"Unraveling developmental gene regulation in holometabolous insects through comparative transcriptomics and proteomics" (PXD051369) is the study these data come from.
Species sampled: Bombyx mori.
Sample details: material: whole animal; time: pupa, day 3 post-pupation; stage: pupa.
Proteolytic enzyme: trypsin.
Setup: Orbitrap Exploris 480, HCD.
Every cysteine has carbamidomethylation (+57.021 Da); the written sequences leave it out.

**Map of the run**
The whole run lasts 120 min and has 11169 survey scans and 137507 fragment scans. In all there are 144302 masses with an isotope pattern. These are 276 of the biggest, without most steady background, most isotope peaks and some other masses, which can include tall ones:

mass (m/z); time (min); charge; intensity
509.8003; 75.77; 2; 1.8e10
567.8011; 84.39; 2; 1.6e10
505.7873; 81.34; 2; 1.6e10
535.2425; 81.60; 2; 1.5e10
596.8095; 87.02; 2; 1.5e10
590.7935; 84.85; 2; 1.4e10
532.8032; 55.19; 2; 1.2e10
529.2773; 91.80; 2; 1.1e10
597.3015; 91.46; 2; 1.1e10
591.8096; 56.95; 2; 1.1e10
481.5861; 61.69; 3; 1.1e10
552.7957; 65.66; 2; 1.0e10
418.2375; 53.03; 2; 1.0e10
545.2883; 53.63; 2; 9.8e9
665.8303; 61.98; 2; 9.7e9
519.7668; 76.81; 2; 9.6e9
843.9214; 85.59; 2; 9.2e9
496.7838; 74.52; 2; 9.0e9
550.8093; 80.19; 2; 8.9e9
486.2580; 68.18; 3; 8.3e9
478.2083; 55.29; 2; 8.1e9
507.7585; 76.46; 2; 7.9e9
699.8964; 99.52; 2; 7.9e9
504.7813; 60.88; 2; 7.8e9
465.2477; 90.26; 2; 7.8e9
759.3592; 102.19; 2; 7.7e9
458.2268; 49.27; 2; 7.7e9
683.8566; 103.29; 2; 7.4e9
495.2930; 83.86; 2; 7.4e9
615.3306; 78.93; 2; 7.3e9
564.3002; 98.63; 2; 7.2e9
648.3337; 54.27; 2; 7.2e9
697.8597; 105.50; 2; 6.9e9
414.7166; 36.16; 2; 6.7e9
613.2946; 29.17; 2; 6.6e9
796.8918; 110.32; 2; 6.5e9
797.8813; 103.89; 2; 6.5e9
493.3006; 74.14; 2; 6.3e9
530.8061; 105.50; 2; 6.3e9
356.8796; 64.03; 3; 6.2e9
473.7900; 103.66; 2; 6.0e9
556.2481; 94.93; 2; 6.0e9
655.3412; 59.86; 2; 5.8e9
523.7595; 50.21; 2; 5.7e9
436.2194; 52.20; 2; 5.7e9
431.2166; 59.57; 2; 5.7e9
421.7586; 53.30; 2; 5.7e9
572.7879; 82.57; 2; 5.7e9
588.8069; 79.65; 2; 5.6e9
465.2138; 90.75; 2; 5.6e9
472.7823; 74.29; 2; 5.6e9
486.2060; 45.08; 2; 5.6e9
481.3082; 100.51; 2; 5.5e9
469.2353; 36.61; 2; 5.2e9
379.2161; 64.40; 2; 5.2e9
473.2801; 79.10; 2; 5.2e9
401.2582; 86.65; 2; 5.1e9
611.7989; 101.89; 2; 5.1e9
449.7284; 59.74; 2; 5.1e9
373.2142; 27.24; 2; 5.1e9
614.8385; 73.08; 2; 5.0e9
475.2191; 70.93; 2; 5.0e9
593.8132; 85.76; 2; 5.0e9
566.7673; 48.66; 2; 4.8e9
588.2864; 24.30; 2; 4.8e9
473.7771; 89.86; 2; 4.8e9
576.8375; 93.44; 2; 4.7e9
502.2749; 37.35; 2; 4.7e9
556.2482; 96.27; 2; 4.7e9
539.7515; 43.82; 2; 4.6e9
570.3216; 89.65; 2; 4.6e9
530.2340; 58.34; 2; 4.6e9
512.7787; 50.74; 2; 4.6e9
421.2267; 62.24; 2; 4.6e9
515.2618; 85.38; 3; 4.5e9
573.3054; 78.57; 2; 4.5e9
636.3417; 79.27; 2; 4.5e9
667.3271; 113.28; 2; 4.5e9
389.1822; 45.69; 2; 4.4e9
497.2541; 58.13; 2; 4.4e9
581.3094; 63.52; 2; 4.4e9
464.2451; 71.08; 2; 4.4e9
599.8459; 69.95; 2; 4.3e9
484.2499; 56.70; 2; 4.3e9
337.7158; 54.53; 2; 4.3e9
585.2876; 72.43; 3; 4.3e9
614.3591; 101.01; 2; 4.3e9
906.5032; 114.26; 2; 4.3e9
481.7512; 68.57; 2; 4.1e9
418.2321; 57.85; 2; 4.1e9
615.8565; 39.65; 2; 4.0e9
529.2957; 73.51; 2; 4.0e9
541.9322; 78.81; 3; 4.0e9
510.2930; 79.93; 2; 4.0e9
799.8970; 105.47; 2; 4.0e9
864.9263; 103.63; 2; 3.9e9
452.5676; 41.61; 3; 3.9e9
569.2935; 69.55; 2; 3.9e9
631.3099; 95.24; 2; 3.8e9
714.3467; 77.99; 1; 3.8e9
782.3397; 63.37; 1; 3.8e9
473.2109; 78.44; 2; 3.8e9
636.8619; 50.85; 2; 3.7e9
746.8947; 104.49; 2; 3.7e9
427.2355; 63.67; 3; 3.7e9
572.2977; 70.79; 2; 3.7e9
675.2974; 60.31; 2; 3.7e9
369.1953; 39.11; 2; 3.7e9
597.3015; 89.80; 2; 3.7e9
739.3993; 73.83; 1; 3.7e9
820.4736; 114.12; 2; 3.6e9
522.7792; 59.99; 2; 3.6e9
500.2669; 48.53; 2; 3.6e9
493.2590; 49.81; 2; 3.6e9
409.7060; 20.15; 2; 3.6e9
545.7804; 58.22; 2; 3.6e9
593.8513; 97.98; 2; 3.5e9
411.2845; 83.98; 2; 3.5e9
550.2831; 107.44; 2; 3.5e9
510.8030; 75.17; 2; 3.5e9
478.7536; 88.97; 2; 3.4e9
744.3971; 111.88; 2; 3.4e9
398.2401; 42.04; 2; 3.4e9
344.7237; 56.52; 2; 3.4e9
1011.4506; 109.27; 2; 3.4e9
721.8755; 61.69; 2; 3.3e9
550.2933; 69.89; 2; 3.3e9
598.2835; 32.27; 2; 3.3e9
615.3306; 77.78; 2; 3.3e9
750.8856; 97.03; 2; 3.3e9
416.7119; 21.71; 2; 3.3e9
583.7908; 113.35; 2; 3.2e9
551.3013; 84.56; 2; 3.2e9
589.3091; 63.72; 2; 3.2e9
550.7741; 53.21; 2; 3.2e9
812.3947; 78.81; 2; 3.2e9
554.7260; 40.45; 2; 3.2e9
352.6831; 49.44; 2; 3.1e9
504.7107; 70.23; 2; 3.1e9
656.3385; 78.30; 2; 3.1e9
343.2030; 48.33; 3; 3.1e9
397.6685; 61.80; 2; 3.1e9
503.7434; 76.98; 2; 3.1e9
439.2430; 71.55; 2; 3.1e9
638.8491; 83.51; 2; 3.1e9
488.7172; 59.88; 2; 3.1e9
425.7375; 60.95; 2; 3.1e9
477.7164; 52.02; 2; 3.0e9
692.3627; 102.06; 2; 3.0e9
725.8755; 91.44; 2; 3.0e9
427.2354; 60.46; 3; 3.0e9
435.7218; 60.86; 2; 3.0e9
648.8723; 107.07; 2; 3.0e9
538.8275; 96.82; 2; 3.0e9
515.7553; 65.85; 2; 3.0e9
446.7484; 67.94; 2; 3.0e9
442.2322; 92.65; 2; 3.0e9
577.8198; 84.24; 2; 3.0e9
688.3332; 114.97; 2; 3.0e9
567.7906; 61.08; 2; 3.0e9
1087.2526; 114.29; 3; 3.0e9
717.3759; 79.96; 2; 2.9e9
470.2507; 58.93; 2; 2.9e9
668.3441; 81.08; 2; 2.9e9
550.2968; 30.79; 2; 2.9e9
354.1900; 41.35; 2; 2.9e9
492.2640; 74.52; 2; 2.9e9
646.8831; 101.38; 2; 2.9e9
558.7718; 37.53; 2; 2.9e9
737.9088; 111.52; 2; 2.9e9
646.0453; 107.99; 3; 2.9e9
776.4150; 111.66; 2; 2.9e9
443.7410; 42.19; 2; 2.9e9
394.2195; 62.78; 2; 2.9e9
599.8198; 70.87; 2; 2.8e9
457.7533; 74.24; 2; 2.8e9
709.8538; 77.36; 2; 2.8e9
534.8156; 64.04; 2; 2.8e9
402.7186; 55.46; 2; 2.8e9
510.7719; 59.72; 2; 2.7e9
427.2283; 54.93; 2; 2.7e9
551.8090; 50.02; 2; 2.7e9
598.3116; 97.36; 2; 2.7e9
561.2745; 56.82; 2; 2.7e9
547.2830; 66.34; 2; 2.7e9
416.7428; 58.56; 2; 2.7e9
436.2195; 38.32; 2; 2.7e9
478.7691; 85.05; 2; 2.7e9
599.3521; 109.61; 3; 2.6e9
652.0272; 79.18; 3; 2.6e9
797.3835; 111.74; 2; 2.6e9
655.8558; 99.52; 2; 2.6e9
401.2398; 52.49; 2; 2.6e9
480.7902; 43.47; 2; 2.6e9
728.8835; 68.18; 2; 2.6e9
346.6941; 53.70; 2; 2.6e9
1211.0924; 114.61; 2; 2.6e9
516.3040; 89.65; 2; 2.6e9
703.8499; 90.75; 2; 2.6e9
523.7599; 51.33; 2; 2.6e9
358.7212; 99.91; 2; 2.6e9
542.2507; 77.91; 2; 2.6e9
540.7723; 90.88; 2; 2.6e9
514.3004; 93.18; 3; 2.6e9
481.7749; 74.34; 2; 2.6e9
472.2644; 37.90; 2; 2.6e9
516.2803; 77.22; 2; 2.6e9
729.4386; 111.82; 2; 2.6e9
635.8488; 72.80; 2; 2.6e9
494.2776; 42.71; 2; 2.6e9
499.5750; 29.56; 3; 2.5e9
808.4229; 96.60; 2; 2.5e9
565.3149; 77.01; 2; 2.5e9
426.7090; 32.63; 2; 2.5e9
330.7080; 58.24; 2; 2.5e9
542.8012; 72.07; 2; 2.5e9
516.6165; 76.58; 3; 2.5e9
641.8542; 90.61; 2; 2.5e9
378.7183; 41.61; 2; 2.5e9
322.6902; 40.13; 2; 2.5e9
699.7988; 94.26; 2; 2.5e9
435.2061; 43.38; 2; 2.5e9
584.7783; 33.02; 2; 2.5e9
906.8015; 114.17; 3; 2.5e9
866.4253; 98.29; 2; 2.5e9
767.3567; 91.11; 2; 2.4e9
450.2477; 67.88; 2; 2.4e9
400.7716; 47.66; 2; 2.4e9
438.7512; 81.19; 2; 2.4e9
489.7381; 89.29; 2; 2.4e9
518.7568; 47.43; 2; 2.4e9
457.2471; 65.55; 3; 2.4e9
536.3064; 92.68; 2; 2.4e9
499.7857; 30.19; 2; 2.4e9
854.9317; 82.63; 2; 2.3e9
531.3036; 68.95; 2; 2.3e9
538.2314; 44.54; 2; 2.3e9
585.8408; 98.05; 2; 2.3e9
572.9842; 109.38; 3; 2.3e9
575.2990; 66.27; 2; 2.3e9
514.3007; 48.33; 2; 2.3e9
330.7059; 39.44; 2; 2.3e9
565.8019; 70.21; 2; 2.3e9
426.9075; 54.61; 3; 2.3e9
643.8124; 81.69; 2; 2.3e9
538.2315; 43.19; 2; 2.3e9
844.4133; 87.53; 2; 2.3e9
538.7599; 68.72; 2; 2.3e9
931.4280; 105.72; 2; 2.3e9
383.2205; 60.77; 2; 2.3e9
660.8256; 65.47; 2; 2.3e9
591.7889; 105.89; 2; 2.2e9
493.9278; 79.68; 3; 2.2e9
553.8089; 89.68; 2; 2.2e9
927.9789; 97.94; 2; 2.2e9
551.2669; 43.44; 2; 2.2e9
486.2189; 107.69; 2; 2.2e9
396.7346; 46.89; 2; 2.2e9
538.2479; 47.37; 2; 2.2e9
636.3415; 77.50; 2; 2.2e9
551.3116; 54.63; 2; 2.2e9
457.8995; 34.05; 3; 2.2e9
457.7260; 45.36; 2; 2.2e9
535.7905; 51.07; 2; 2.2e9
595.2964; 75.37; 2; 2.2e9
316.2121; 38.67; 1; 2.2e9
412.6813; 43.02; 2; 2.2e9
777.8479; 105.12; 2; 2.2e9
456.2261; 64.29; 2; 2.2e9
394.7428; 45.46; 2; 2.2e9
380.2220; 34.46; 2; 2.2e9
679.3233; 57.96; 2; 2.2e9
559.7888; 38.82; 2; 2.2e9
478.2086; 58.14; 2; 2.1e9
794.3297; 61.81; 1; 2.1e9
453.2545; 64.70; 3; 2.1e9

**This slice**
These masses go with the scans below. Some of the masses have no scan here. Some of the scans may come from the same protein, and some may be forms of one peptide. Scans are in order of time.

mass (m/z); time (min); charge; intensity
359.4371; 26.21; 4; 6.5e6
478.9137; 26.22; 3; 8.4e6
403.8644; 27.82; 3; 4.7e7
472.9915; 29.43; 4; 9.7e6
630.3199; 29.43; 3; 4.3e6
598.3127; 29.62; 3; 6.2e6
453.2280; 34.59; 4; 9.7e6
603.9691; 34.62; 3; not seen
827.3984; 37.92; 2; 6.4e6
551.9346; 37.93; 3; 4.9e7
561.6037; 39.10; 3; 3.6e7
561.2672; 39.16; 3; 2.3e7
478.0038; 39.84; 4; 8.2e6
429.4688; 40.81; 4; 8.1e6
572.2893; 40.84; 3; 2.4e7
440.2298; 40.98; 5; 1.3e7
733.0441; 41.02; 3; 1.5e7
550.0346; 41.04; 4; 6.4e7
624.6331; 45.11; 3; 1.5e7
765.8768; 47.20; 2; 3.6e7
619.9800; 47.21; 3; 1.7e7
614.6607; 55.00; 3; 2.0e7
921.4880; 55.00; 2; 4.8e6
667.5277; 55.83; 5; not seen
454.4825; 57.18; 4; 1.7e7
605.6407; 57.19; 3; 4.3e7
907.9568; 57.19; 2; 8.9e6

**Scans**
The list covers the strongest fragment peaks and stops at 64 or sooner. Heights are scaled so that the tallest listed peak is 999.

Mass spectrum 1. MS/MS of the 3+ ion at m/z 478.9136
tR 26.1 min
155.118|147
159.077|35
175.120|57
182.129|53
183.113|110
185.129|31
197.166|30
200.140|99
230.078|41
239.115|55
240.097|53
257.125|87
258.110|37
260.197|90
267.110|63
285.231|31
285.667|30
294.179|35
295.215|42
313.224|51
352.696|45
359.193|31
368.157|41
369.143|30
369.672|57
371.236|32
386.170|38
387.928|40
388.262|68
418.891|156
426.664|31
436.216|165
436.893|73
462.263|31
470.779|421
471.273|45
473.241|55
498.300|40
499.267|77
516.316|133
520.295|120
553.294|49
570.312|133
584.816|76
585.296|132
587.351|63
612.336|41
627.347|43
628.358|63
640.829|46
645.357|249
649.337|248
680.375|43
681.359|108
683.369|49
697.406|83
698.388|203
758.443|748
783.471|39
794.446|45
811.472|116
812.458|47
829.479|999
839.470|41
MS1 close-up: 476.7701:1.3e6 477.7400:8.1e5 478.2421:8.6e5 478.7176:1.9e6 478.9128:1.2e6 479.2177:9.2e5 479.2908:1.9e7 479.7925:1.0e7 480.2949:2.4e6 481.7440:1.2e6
Best candidate: HEEWRPAERPK
Est. probability: 90%
Source protein: Titin (A0A8R2R2V0)
What each peak is:
- 239.115: a2
- 267.110: b2
- 368.157: a3
- 369.672: b5++
- 473.241: precursor-NH3+++
- 520.295: y8++
- 584.816: y9++
- 640.829: y10-NH3++
- 649.337: y10++
- 680.375: y6-NH3
- 697.406: y6

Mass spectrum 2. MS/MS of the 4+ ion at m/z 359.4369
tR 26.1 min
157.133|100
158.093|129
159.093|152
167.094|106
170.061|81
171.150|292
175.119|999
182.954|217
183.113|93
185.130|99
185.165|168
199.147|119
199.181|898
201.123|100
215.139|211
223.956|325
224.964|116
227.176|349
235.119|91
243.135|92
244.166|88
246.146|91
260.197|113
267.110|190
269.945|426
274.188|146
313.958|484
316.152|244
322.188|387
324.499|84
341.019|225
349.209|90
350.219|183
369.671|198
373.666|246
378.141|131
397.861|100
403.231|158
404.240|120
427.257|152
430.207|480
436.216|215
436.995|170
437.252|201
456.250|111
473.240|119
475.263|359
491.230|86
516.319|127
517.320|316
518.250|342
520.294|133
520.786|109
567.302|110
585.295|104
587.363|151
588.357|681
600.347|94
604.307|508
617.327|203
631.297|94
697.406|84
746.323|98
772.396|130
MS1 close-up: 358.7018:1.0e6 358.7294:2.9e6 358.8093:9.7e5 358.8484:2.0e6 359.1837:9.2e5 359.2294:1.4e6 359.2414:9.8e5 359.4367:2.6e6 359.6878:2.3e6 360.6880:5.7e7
The same neutral mass as scan 1, in a different charge state and at about the same time. Recurring here: scan 1's b2, b5++, y6 and y8++.
Best candidate: HEEWRPAERPK
Est. probability: 90%
Source protein: Titin (A0A8R2R2V0)
What each peak is:
- 159.093: immonium W
- 244.166: y2
- 267.110: b2
- 349.209: y6++
- 369.671: b5++
- 378.141: b3-H2O
- 397.861: b9+++
- 427.257: y7++
- 430.207: b10+++
- 520.294: y8++
- 600.347: y5
- 697.406: y6

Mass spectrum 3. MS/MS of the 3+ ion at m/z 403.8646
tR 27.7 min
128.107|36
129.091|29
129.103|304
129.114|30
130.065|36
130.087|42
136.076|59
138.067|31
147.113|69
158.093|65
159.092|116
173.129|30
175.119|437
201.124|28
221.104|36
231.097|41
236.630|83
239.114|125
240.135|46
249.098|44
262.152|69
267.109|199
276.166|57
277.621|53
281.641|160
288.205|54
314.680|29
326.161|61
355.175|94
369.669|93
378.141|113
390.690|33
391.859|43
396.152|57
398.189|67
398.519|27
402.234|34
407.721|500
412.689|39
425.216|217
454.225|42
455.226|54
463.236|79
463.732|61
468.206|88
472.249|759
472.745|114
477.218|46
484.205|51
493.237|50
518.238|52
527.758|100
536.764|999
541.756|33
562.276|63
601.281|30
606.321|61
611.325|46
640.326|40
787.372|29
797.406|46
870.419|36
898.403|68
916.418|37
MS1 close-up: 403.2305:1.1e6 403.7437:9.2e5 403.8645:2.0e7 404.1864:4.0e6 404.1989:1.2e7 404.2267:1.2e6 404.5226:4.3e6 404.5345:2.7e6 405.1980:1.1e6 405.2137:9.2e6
Against scan 2, the neutral mass is about 225.15 Da lighter. The peaks in common include that scan's b2 and b5++. Moved by the same mass, divided by the ion's charge: scan 2's y6 to 472.249 (y4 here), y6++ to 236.630 (y4++ here), y7++ to 314.680 (y5++ here), y8++ to 407.721 (y6++ here).
Best candidate: HEEWRPAER
Est. probability: 99%
Source protein: Titin (A0A8R2R2V0)
What each peak is:
- 129.114: immonium R
- 158.093: y1-NH3
- 159.092: immonium W
- 175.119: y1
- 236.630: y4++
- 239.114: a2
- 249.098: b2-H2O
- 267.109: b2
- 314.680: y5++
- 369.669: b5++
- 378.141: b3-H2O
- 396.152: b3
- 398.189: precursor-NH3+++
- 407.721: y6++
- 455.226: y4-NH3
- 463.236: y7-H2O++
- 463.732: y7-NH3++
- 472.249: y4
- 518.238: b8++
- 527.758: y8-H2O++
- 536.764: y8++
- 611.325: y5-NH3
- 797.406: y6-NH3

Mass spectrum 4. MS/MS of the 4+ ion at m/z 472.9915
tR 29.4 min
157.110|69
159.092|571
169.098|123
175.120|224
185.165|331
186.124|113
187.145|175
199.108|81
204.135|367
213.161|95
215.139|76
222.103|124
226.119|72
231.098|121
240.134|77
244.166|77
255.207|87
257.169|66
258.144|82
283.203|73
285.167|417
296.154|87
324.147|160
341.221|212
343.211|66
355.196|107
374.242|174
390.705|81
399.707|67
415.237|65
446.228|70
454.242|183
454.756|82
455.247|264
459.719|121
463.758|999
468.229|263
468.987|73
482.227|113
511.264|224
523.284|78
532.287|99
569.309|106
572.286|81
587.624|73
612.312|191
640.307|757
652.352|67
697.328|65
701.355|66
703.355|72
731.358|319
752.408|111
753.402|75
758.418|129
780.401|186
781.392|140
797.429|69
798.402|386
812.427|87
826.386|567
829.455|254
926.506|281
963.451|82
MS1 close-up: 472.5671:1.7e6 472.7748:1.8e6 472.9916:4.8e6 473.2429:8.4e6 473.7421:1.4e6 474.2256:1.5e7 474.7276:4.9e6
Best candidate: RQPEEWHPAERPTQK
Est. probability: 99%
Source protein: Titin (A0A8R2R2V0)
What each peak is:
- 159.092: immonium W
- 169.098: int PA
- 199.108: int PT
- 226.119: int QP
- 258.144: y2-NH3
- 285.167: b2
- 296.154: int WH-CO
- 324.147: int WH
- 355.196: y9+++
- 454.242: int PAER
- 454.756: y8-H2O++
- 455.247: y8-NH3++
- 463.758: y8++
- 482.227: b7++
- 511.264: b4
- 523.284: y9-H2O++
- 532.287: y9++
- 612.312: a5
- 640.307: b5
- 758.418: y6
- 812.427: y7-NH3
- 826.386: b6
- 829.455: y7
- 926.506: y8
- 963.451: b7

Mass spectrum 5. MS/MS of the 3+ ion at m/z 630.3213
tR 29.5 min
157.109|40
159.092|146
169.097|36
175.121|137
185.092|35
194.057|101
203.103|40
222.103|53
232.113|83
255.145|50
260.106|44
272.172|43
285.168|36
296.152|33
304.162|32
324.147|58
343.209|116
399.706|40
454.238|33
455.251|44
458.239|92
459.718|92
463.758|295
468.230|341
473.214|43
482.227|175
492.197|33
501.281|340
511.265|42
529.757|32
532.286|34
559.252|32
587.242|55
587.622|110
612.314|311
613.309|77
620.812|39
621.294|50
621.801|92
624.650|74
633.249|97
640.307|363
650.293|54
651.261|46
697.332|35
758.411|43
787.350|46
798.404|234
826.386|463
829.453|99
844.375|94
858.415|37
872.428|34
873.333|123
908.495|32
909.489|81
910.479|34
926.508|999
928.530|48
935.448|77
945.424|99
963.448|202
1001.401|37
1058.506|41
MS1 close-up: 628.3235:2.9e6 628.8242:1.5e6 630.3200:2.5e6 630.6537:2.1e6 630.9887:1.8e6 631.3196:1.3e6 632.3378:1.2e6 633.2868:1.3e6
Same neutral mass as scan 4, at another charge and at about the same time. The peaks in common include that scan's b6, b7, b7++, y6, y7, y8, y8++ and y9++.
Best candidate: RQPEEWHPAERPTQK
Est. probability: 99%
Source protein: Titin (A0A8R2R2V0)
What each peak is:
- 159.092: immonium W
- 169.097: int PA
- 285.168: b2
- 296.152: int WH-CO
- 324.147: int WH
- 463.758: y8++
- 482.227: b7++
- 511.265: b4
- 532.286: y9++
- 612.314: a5
- 624.650: precursor-NH3+++
- 640.307: b5
- 758.411: y6
- 826.386: b6
- 829.453: y7
- 858.415: y14-NH3++
- 908.495: y8-H2O
- 909.489: y8-NH3
- 926.508: y8
- 935.448: a7
- 963.448: b7
Another precursor seems to contribute: TTLTGHTDCVR [z=2] - y1 175.121, b2 203.103, y5 650.293, y6 787.350, y7 844.375, y8 945.424, y9 1058.506

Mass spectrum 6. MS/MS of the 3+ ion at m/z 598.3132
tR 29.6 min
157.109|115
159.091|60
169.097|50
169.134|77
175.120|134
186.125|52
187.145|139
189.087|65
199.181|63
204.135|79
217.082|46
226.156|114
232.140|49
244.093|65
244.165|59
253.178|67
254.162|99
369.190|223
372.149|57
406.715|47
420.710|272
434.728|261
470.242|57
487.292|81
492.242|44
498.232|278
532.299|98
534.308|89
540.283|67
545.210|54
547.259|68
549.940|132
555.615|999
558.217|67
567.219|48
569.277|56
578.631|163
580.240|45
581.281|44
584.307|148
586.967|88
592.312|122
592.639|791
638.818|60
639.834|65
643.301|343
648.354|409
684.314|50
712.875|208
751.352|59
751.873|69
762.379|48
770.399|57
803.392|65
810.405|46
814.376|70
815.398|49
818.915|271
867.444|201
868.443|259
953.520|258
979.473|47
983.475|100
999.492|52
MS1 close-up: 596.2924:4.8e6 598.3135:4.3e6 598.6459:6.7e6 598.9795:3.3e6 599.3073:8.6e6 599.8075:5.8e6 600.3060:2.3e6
Best candidate: RPDEWRPAERPQQK
Est. probability: 99%
Source protein: Titin (A0A8R2R2V0)
What each peak is:
- 159.091: immonium W
- 254.162: b2
- 369.190: b3
- 420.710: b6++
- 498.232: b4
- 569.277: b9++
- 592.312: precursor-H2O+++
- 592.639: precursor-NH3+++
- 638.818: b10-NH3++
- 648.354: y10++
- 684.314: b5
- 712.875: y11++
- 810.405: y13-NH3++
- 815.398: b13-NH3++
- 818.915: y13++
- 953.520: y8

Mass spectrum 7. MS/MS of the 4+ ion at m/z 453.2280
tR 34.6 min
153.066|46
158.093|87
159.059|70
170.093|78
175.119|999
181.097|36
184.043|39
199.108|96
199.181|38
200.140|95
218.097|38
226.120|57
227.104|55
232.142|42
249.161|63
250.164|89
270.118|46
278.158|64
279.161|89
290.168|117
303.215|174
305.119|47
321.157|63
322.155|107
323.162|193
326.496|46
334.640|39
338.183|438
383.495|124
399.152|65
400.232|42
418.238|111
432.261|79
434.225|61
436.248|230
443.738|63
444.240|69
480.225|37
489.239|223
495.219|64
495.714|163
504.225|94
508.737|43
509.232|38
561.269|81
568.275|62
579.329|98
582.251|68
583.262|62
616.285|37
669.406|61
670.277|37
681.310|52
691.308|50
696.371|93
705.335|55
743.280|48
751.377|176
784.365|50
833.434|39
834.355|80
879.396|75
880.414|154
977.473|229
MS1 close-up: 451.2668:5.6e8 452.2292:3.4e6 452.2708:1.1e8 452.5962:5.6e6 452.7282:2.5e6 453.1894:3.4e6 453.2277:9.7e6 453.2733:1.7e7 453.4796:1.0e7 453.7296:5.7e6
Best candidate: KPQDNLHPEGDFEKR
Est. probability: 99%
Source protein: Titin (A0A8R2R2V0)
What each peak is:
- 158.093: y1-NH3
- 175.119: y1
- 199.108: int PE-CO
- 226.120: b4-H2O++
- 227.104: int PE
- 290.168: y4++
- 303.215: y2
- 326.496: y8+++
- 399.152: int PEGD
- 432.261: y3
- 480.225: int DNLH
- 489.239: y8++
- 561.269: y14+++
- 568.275: int PQDNL
- 579.329: y4
- 616.285: b11++
- 681.310: b12-NH3++
- 696.371: b6
- 705.335: int PQDNLH
- 751.377: y6
- 784.365: y13-NH3++
- 833.434: b7
- 880.414: y7
- 977.473: y8

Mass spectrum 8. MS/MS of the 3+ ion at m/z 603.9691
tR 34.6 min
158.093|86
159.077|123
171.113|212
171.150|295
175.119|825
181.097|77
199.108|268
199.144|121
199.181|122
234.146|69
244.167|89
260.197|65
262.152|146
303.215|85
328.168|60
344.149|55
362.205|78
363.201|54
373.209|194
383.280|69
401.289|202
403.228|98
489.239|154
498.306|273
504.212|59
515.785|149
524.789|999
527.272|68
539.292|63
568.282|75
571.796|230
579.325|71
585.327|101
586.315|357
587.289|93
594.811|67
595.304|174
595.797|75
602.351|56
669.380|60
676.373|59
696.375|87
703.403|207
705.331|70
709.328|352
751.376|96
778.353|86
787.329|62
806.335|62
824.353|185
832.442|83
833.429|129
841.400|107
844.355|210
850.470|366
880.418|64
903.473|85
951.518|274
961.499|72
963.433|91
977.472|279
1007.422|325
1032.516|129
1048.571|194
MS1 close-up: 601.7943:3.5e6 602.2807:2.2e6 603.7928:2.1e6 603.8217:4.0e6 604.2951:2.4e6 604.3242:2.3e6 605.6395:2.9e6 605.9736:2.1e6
Same neutral mass as scan 7, in a different charge state and at about the same time. Shared peaks include scan 7's b7, y1, y2, y4, y6, y7, y8 and y8++.
Best candidate: KPQDNLHPEGDFEKR
Est. probability: 99%
Source protein: Titin (A0A8R2R2V0)
What each peak is:
- 158.093: y1-NH3
- 175.119: y1
- 303.215: y2
- 489.239: y8++
- 579.325: y4
- 696.375: b6
- 751.376: y6
- 833.429: b7
- 841.400: y14++
- 880.418: y7
- 977.472: y8

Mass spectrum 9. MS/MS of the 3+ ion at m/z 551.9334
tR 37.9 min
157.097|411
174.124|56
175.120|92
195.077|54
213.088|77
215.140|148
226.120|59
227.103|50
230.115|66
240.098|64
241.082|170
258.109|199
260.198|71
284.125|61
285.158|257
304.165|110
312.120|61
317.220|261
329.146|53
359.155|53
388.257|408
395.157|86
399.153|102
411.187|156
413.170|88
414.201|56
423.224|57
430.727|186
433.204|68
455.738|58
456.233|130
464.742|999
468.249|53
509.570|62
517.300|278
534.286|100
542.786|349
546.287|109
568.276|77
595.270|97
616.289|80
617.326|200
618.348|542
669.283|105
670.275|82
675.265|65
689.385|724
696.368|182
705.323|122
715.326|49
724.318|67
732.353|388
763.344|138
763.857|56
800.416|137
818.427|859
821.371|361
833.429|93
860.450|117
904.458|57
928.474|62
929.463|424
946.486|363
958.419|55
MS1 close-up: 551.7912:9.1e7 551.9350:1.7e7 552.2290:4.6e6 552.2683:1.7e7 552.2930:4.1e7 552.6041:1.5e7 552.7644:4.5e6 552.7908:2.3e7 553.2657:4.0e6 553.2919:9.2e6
Against scan 7, this peptide measures about 156.10 Da lighter. The peaks in common include scan 7's b6, b7 and b11++. Moved by the same mass, divided by the ion's charge: scan 7's y4 to 423.224 (y3 here), y6 to 595.270 (y5 here), y7 to 724.318 (y6 here), y8 to 821.371 (y7 here), y8++ to 411.187 (y7++ here).
Best candidate: KPQDNLHPEGDFEK
Est. probability: 90%
Source protein: Titin (A0A8R2R2V0)
What each peak is:
- 226.120: b4-H2O++
- 411.187: y7++
- 423.224: y3
- 595.270: y5
- 616.289: b11++
- 696.368: b6
- 724.318: y6
- 763.344: y13++
- 821.371: y7
- 833.429: b7
- 958.419: y8
Another precursor seems to contribute: GVQEATEAGIK [z=2] - b2 157.097, y2 260.198, b3 285.158, y3 317.220, y4 388.257, b4 414.201, y5 517.300, y6 618.348, y7 689.385, b7 715.326, y8 818.427, y9 946.486

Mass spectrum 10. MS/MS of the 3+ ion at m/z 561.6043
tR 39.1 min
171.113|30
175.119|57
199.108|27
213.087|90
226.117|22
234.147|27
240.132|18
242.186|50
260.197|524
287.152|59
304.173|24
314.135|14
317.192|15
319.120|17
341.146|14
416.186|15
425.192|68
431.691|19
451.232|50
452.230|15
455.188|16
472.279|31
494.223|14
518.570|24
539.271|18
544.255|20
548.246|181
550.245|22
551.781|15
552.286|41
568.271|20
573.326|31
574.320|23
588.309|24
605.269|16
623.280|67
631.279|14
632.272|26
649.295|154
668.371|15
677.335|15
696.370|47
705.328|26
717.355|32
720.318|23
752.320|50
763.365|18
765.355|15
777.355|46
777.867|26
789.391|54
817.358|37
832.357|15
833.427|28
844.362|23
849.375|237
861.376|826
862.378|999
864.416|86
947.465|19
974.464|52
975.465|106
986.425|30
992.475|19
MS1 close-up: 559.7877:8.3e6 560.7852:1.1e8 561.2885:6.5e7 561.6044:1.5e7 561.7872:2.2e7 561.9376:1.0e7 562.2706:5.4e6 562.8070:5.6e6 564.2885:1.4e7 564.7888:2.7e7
Best candidate: KPQDNLHPEGDFER selected as M+1
Est. probability: 99%
Source protein: Titin (A0A8R2R2V0)
What each peak is:
- 175.119: y1
- 226.117: y3++
- 341.146: int PQD
- 416.186: y7-H2O++
- 425.192: y7++
- 451.232: y3
- 455.188: int PQDN
- 518.570: y13+++
- 548.246: y4-H2O
- 568.271: int PQDNL
- 605.269: y5-H2O
- 623.280: y5
- 668.371: a6
- 696.370: b6
- 720.318: y12-NH3++
- 752.320: y6
- 777.355: y13++
- 832.357: y7-NH3
- 833.427: b7
- 849.375: y7

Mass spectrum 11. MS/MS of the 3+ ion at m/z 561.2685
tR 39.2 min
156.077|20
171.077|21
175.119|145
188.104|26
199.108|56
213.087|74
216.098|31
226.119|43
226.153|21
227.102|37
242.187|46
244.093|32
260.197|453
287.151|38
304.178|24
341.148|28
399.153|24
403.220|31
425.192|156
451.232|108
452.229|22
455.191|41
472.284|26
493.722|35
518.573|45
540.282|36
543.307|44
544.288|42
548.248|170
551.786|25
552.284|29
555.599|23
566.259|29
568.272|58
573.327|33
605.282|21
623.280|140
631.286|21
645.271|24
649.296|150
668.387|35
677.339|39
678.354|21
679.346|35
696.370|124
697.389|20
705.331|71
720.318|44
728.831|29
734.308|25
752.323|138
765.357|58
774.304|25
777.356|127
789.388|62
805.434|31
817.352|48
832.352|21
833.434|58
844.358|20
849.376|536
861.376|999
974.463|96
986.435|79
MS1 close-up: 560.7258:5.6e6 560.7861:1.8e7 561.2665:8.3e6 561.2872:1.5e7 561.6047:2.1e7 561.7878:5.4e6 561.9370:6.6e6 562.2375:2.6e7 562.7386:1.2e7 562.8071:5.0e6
Best candidate: KPQDNLHPEGDFER
Est. probability: 99%
Source protein: Titin (A0A8R2R2V0)
What each peak is:
- 175.119: y1
- 199.108: int PE-CO
- 216.098: int QD-CO
- 226.119: y3++
- 226.153: b2
- 227.102: int PE
- 244.093: int QD
- 341.148: int PQD
- 399.153: int PEGD
- 425.192: y7++
- 451.232: y3
- 455.191: int PQDN
- 493.722: y8++
- 518.573: y13+++
- 548.248: y4-H2O
- 555.599: precursor-NH3+++
- 566.259: y4
- 568.272: int PQDNL
- 623.280: y5
- 678.354: b6-H2O
- 679.346: b6-NH3
- 696.370: b6
- 705.331: int PQDNLH
- 720.318: y12-NH3++
- 728.831: y12++
- 734.308: y6-H2O
- 752.323: y6
- 777.356: y13++
- 805.434: a7
- 832.352: y7-NH3
- 833.434: b7
- 849.376: y7
- 986.435: y8

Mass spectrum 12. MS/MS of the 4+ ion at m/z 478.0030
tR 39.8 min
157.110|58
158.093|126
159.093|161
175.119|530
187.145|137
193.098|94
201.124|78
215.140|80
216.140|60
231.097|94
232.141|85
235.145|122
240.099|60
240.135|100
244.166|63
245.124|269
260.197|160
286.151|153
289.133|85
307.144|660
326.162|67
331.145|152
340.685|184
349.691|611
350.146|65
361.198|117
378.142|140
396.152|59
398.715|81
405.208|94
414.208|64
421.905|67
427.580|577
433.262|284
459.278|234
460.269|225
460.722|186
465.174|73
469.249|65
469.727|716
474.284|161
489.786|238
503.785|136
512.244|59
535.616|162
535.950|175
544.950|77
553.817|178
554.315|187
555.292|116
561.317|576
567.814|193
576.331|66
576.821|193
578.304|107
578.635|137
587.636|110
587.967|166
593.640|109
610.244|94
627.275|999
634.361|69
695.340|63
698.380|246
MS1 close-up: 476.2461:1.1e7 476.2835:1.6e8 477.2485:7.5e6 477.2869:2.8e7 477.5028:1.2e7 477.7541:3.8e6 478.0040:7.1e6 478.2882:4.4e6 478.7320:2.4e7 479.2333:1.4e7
Best candidate: no confident match

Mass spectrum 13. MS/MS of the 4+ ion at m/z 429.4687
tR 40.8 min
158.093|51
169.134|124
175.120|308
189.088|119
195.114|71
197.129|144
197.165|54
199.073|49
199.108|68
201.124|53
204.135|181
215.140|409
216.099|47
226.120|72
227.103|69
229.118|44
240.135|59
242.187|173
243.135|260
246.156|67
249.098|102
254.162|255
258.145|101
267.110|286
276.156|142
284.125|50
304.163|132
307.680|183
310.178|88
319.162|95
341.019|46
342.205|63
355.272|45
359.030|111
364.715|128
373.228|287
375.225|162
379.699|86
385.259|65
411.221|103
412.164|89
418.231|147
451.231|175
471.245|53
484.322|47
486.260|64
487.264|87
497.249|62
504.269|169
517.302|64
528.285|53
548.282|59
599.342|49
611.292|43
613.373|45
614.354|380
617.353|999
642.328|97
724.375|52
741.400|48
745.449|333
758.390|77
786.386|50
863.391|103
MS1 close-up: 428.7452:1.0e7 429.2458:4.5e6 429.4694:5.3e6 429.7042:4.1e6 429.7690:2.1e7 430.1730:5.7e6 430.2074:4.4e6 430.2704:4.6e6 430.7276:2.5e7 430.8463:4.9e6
Best candidate: RPQDNLKPEGEFER
Est. probability: 99%
Source protein: Titin (A0A8R2R2V0)
What each peak is:
- 158.093: y1-NH3
- 175.120: y1
- 226.120: y3++
- 254.162: b2
- 304.163: y2
- 451.231: y3
- 497.249: b4
- 611.292: b5
- 724.375: b6
- 863.391: y7

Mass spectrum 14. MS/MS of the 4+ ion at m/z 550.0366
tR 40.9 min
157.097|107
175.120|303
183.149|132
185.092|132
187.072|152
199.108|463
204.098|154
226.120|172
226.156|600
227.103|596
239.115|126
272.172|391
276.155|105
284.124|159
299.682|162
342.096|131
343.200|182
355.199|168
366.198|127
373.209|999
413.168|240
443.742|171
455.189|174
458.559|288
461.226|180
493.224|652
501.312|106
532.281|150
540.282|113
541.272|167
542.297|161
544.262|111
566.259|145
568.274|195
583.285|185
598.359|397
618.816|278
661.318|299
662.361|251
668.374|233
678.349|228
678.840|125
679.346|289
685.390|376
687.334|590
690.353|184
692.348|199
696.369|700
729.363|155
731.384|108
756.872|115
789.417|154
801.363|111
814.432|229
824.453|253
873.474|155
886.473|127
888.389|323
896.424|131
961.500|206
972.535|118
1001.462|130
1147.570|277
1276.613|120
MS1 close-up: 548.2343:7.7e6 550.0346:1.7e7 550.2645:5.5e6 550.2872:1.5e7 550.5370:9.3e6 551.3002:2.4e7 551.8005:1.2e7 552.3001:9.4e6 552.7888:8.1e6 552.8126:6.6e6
Best candidate: KPQDNLKPEGEFESPKPEK
Est. probability: 99%
Source protein: Titin (A0A8R2R2V0)
What each peak is:
- 157.097: int SP-CO
- 185.092: int SP
- 187.072: int EG
- 199.108: int PE-CO
- 226.120: b4-H2O++
- 226.156: b2
- 227.103: int PE
- 276.155: y2
- 284.124: int PEG
- 299.682: y5++
- 343.200: y6++
- 355.199: y3-H2O
- 373.209: y3
- 413.168: int PEGE
- 455.189: int PQDN
- 458.559: y12+++
- 566.259: b5-NH3
- 568.274: int PQDNL
- 583.285: b5
- 598.359: y5
- 618.816: b11++
- 668.374: a6
- 679.346: b6-NH3
- 685.390: y6
- 687.334: y12++
- 692.348: b12++
- 696.369: b6
- 756.872: b13++
- 814.432: y7
- 961.500: y8
- 1147.570: y10
- 1276.613: y11

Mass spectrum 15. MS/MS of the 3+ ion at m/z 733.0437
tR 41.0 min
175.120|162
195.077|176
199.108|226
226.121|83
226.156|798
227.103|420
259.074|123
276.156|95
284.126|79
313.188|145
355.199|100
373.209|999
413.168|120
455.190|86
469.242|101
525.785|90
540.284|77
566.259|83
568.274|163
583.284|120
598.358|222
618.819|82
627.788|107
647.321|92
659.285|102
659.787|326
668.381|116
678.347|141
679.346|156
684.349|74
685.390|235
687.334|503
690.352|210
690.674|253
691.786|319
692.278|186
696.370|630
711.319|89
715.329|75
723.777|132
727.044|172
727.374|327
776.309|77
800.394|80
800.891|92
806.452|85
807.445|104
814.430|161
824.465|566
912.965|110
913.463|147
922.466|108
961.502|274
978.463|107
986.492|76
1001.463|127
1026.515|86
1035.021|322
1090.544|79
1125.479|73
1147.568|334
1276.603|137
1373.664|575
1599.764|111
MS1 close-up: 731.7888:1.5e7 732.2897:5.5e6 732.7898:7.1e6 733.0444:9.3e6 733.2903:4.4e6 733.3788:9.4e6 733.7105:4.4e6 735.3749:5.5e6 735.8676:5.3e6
Same neutral mass as scan 14, at another charge and at about the same time. Recurring here: that scan's y3, y5, y6, y7, y8, y10, y11 and y12++.
Best candidate: KPQDNLKPEGEFESPKPEK
Est. probability: 99%
Source protein: Titin (A0A8R2R2V0)
What each peak is:
- 199.108: int PE-CO
- 226.121: b4-H2O++
- 226.156: b2
- 227.103: int PE
- 276.156: y2
- 284.126: int PEG
- 313.188: int SPK
- 355.199: y3-H2O
- 373.209: y3
- 413.168: int PEGE
- 455.190: int PQDN
- 469.242: b4
- 525.785: b9++
- 566.259: b5-NH3
- 568.274: int PQDNL
- 583.284: b5
- 598.358: y5
- 618.819: b11++
- 679.346: b6-NH3
- 685.390: y6
- 687.334: y12++
- 690.352: y18+++
- 696.370: b6
- 727.044: precursor-H2O+++
- 727.374: precursor-NH3+++
- 800.394: b14++
- 800.891: b14++ isotope
- 806.452: b7-H2O
- 807.445: b7-NH3
- 814.430: y7
- 824.465: b7
- 912.965: b16++
- 913.463: y16-H2O++
- 922.466: y16++
- 961.502: y8
- 986.492: y17++
- 1035.021: y18++
- 1090.544: y9
- 1147.568: y10
- 1276.603: y11
- 1373.664: y12
- 1599.764: b14

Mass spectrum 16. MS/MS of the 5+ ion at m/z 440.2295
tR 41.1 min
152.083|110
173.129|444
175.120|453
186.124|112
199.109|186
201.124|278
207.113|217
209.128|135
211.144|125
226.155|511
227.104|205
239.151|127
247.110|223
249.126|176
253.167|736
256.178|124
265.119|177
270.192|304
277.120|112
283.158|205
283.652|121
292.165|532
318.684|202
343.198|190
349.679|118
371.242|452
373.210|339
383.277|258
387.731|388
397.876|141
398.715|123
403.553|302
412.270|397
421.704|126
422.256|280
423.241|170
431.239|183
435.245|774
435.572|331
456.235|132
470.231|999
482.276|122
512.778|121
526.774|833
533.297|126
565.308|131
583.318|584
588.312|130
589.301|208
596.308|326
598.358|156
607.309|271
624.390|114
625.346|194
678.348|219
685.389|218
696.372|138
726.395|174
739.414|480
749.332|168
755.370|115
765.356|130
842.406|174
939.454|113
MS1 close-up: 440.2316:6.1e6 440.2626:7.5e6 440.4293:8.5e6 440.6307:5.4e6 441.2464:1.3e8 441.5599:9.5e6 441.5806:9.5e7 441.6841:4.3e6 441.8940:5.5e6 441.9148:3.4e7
Same neutral mass as scan 15, at another charge and at about the same time. Shared peaks include scan 15's b2, b6, y3, y5 and y6.
Best candidate: KPQDNLKPEGEFESPKPEK
Est. probability: 90%
Source protein: Titin (A0A8R2R2V0)
What each peak is:
- 209.128: b2-NH3
- 226.155: b2
- 343.198: y6++
- 373.210: y3
- 398.715: y7-H2O++
- 598.358: y5
- 685.389: y6
- 696.372: b6

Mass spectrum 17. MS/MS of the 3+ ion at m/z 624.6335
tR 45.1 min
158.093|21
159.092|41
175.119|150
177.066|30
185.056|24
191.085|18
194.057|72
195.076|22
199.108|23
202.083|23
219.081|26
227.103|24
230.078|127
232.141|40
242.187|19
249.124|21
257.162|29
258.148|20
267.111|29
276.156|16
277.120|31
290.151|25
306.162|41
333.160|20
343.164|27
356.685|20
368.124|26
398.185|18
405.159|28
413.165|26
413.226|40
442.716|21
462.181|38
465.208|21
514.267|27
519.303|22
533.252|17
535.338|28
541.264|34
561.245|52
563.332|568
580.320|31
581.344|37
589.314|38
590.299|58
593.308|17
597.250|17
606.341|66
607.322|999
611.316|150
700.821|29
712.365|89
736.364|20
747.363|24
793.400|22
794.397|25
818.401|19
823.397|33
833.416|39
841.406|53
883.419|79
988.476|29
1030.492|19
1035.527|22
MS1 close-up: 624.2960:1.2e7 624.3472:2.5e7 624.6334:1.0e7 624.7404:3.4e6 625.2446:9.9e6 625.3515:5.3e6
Best candidate: DNLKPEGEFETPTHEK selected as M+1
Est. probability: 99%
Source protein: Titin (A0A8R2R2V0)
What each peak is:
- 202.083: a2
- 230.078: b2
- 249.124: y4-NH3++
- 258.148: y2-H2O
- 276.156: y2
- 306.162: y5++
- 343.164: b3
- 356.685: y6++
- 413.165: int PEGE
- 465.208: int PTHE
- 514.267: y4
- 593.308: y5-H2O
- 611.316: y5
- 700.821: y12++
- 712.365: y6
- 736.364: b7-H2O
- 823.397: y7-H2O
- 841.406: y7
- 883.419: b8
- 988.476: y8
- 1030.492: b9

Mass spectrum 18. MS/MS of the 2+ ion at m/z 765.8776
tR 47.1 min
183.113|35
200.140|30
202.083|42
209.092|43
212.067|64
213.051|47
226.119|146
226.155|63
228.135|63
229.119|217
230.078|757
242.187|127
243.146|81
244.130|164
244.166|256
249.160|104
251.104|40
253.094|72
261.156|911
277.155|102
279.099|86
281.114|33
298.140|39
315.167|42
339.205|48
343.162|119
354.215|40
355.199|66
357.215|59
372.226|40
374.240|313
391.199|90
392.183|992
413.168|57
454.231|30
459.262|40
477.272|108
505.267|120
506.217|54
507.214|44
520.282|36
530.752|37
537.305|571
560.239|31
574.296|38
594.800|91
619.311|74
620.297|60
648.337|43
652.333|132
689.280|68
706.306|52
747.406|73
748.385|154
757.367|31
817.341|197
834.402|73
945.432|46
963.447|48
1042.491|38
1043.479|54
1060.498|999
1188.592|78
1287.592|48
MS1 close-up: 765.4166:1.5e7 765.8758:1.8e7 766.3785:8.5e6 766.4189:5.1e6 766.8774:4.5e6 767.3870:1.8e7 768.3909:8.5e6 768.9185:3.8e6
Best candidate: DNLKPEGEFEQPK
Est. probability: 99%
Source protein: Titin (A0A8R2R2V0)
What each peak is:
- 202.083: a2
- 212.067: b2-H2O
- 213.051: b2-NH3
- 226.155: y2-H2O
- 230.078: b2
- 244.166: y2
- 315.167: a3
- 343.162: b3
- 354.215: y3-H2O
- 355.199: y3-NH3
- 372.226: y3
- 413.168: int PEGE
- 454.231: b4-NH3
- 530.752: y9++
- 560.239: int PEGEF
- 594.800: y10++
- 648.337: y5
- 689.280: int PEGEFE
- 757.367: precursor-NH3++
- 834.402: y7
- 945.432: y8-H2O
- 963.447: y8
- 1042.491: y9-H2O
- 1043.479: y9-NH3
- 1060.498: y9
- 1188.592: y10
- 1287.592: b11

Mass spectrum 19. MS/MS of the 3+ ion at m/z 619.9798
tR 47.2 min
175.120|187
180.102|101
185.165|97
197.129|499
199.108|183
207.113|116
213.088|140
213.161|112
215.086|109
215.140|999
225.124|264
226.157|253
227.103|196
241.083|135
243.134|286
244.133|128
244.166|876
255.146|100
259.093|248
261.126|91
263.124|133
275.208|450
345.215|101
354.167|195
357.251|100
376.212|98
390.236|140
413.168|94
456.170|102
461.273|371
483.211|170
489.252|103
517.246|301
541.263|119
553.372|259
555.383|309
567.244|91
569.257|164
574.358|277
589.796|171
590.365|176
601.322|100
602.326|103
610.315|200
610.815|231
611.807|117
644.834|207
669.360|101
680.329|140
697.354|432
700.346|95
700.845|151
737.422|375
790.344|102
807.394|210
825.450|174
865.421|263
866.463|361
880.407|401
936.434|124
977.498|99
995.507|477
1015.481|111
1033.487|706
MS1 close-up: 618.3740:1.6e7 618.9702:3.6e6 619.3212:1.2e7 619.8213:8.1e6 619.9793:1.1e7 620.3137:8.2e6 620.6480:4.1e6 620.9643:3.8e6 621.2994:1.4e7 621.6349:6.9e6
Best candidate: KPEDNLKPEGEFETPK
Est. probability: 99%
Source protein: Titin (A0A8R2R2V0)
What each peak is:
- 226.157: b2
- 227.103: b4-NH3++
- 244.166: y2
- 345.215: y3
- 413.168: int PEGE
- 517.246: y9++
- 567.244: b5-NH3
- 569.257: int PEDNL
- 669.360: a6
- 680.329: b6-NH3
- 697.354: b6
- 807.394: y7
- 825.450: b7
- 865.421: y15++
- 936.434: y8
- 1015.481: y9-H2O
- 1033.487: y9
Another precursor seems to contribute: ELEEYIADKK [z=2] - b2 243.134, y2 275.208, y3 390.236, y4 461.273, y5 574.358, y6 737.422, y7 866.463, y8 995.507

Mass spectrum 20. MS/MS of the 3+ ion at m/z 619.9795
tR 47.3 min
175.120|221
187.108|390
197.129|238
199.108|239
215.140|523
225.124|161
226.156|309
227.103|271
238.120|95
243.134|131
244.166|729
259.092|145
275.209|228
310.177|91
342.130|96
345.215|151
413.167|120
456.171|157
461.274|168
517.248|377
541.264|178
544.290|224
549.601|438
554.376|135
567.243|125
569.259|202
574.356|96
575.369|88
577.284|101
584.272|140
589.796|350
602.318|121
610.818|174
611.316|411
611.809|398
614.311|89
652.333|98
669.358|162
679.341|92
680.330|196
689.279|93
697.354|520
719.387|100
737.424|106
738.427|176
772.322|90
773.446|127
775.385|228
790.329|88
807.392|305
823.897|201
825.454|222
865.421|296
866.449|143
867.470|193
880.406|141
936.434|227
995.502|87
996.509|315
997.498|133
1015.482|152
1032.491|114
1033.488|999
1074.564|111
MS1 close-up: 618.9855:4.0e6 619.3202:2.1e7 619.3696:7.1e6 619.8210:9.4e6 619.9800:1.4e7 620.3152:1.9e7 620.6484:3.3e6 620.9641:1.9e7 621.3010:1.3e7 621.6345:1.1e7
The same precursor as scan 19 and at about the same time. Shared peaks include scan 19's b7, y2, y3, y7, y8, y9, y9++ and y15++.
Best candidate: KPEDNLKPEGEFETPK
Est. probability: 99%
Source protein: Titin (A0A8R2R2V0)
What each peak is:
- 226.156: b2
- 227.103: b4-NH3++
- 244.166: y2
- 342.130: int PED
- 345.215: y3
- 413.167: int PEGE
- 456.171: int PEDN
- 517.248: y9++
- 567.243: b5-NH3
- 569.259: int PEDNL
- 577.284: y15+++
- 584.272: b5
- 614.311: precursor-NH3+++
- 669.358: a6
- 679.341: b6-H2O
- 680.330: b6-NH3
- 689.279: int PEGEFE
- 697.354: b6
- 807.392: y7
- 825.454: b7
- 865.421: y15++
- 936.434: y8
- 1015.482: y9-H2O
- 1033.488: y9
Another precursor seems to contribute: ELEEYIADKK [z=2] - b2 243.134, y2 275.209, y4 461.274, y5 574.356, y6 737.424, y8 995.502

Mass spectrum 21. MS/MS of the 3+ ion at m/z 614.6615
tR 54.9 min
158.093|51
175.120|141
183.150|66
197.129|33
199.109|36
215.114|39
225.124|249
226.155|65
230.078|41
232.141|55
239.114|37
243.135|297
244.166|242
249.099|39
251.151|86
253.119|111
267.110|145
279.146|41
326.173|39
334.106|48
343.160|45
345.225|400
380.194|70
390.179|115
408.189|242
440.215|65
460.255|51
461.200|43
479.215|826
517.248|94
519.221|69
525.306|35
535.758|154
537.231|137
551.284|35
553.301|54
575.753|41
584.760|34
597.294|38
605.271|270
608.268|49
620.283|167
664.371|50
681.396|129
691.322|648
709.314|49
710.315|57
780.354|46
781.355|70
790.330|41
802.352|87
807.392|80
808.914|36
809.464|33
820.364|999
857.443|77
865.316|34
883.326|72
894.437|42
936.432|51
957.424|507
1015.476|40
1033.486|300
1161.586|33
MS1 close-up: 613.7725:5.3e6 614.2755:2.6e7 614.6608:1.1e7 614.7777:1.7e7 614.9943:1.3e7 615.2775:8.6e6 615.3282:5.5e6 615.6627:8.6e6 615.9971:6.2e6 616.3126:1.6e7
Best candidate: KPIDNLKPEGEFETPK
Est. probability: 90%
Source protein: Titin (A0A8R2R2V0)
What each peak is:
- 226.155: b2
- 244.166: y2
- 517.248: y9++
- 551.284: b5-NH3
- 664.371: b6-NH3
- 681.396: b6
- 807.392: y7
- 808.914: y14++
- 857.443: y15++
- 936.432: y8
- 1015.476: y9-H2O
- 1033.486: y9
- 1161.586: y10

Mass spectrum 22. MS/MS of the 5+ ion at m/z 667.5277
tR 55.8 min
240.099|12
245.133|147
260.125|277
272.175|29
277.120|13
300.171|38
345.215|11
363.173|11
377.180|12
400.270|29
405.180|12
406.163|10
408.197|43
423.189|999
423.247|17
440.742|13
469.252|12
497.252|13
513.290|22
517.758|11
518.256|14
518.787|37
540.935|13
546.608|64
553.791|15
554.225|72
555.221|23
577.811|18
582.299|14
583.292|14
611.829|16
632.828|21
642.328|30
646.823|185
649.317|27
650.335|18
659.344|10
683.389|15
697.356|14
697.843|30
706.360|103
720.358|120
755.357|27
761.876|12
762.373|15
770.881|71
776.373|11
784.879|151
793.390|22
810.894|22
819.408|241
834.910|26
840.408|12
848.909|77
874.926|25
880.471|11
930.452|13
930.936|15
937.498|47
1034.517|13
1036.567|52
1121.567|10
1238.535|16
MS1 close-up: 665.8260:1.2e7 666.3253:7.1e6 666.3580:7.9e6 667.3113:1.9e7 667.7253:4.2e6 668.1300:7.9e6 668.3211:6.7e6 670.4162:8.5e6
Best candidate: RPQDNLRPEGEFEQPEQEEWRPADRPK
Est. probability: 99%
Source protein: Titin (A0A8R2R2V0)
What each peak is:
- 400.270: y3
- 405.180: int FEQ
- 406.163: int EFE
- 440.742: b7++
- 469.252: a4
- 497.252: b4
- 513.290: y8++
- 546.608: y13+++
- 553.791: b9++
- 577.811: y9++
- 582.299: b10++
- 642.328: y10++
- 646.823: b11++
- 683.389: y6
- 697.356: y11-H2O++
- 697.843: y11-NH3++
- 706.360: y11++
- 720.358: b12++
- 761.876: y12-H2O++
- 762.373: y12-NH3++
- 770.881: y12++
- 776.373: b13-NH3++
- 784.879: b13++
- 810.894: y13-NH3++
- 819.408: y13++
- 848.909: b14++
- 874.926: y14-NH3++
- 880.471: b7

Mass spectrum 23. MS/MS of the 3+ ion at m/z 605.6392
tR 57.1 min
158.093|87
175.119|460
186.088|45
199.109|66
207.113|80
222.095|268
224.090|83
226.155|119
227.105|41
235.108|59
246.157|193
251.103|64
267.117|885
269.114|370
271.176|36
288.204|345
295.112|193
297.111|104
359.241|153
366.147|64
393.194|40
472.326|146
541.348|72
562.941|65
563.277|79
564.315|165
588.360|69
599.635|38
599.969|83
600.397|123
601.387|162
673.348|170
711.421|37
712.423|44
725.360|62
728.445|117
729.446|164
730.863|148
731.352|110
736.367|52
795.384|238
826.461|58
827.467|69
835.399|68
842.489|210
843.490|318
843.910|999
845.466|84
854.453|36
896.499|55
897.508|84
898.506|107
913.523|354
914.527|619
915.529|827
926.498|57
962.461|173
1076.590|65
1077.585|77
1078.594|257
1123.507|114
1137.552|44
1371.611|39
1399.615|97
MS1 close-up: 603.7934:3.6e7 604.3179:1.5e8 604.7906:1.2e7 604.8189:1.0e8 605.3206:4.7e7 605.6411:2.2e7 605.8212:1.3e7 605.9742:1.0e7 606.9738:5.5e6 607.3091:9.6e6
Best candidate: KPEDNLRPEGDFEIR
Est. probability: 99%
Source protein: Titin (A0A8R2R2V0)
What each peak is:
- 158.093: y1-NH3
- 175.119: y1
- 226.155: b2
- 227.105: b4-NH3++
- 271.176: y2-NH3
- 288.204: y2
- 562.941: y14+++
- 563.277: y14+++ isotope
- 564.315: y4
- 599.635: precursor-H2O+++
- 599.969: precursor-NH3+++
- 673.348: y11++
- 725.360: int PEDNLR
- 730.863: y12++
- 736.367: y6
- 795.384: y13++
- 835.399: y14-NH3++
- 843.910: y14++
- 962.461: y8

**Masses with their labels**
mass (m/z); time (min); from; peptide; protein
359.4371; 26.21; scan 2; HEEWRPAERPK; Titin (A0A8R2R2V0)
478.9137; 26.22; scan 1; HEEWRPAERPK; Titin (A0A8R2R2V0)
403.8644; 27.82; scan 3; HEEWRPAER; Titin (A0A8R2R2V0)
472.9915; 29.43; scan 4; RQPEEWHPAERPTQK; Titin (A0A8R2R2V0)
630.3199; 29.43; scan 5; RQPEEWHPAERPTQK; Titin (A0A8R2R2V0)
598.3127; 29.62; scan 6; RPDEWRPAERPQQK; Titin (A0A8R2R2V0)
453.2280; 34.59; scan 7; KPQDNLHPEGDFEKR; Titin (A0A8R2R2V0)
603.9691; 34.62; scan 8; KPQDNLHPEGDFEKR; Titin (A0A8R2R2V0)
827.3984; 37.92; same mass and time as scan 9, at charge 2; KPQDNLHPEGDFEK; Titin (A0A8R2R2V0)
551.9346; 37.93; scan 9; KPQDNLHPEGDFEK; Titin (A0A8R2R2V0)
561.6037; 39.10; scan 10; KPQDNLHPEGDFER selected as M+1; Titin (A0A8R2R2V0)
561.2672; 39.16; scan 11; KPQDNLHPEGDFER; Titin (A0A8R2R2V0)
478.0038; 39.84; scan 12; unlabelled; -
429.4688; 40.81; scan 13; RPQDNLKPEGEFER; Titin (A0A8R2R2V0)
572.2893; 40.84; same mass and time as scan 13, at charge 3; RPQDNLKPEGEFER; Titin (A0A8R2R2V0)
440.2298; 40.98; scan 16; KPQDNLKPEGEFESPKPEK; Titin (A0A8R2R2V0)
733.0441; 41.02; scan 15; KPQDNLKPEGEFESPKPEK; Titin (A0A8R2R2V0)
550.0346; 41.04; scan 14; KPQDNLKPEGEFESPKPEK; Titin (A0A8R2R2V0)
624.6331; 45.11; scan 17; DNLKPEGEFETPTHEK selected as M+1; Titin (A0A8R2R2V0)
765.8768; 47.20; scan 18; DNLKPEGEFEQPK; Titin (A0A8R2R2V0)
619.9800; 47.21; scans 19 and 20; KPEDNLKPEGEFETPK; Titin (A0A8R2R2V0)
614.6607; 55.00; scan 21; KPIDNLKPEGEFETPK; Titin (A0A8R2R2V0)
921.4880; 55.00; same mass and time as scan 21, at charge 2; KPIDNLKPEGEFETPK; Titin (A0A8R2R2V0)
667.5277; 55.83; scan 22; RPQDNLRPEGEFEQPEQEEWRPADRPK; Titin (A0A8R2R2V0)
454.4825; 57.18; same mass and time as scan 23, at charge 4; KPEDNLRPEGDFEIR; Titin (A0A8R2R2V0)
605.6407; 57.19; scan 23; KPEDNLRPEGDFEIR; Titin (A0A8R2R2V0)
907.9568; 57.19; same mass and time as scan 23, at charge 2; KPEDNLRPEGDFEIR; Titin (A0A8R2R2V0)

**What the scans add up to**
- Scans 1, 2, 3, 4, 5, 6, 7, 8, 9, 10, 11, 13, 14, 15, 16, 17, 18, 19, 20, 21, 22 and 23: 15 peptides of Titin (A0A8R2R2V0). These scans cover residues 1678-1693, 1707-1733, 1736-1764, 1768-1780, 1823-1849, 1852-1866, 2000-2015, 2026-2054, 2316-2329 and 2374-2392 of its 4171 residues.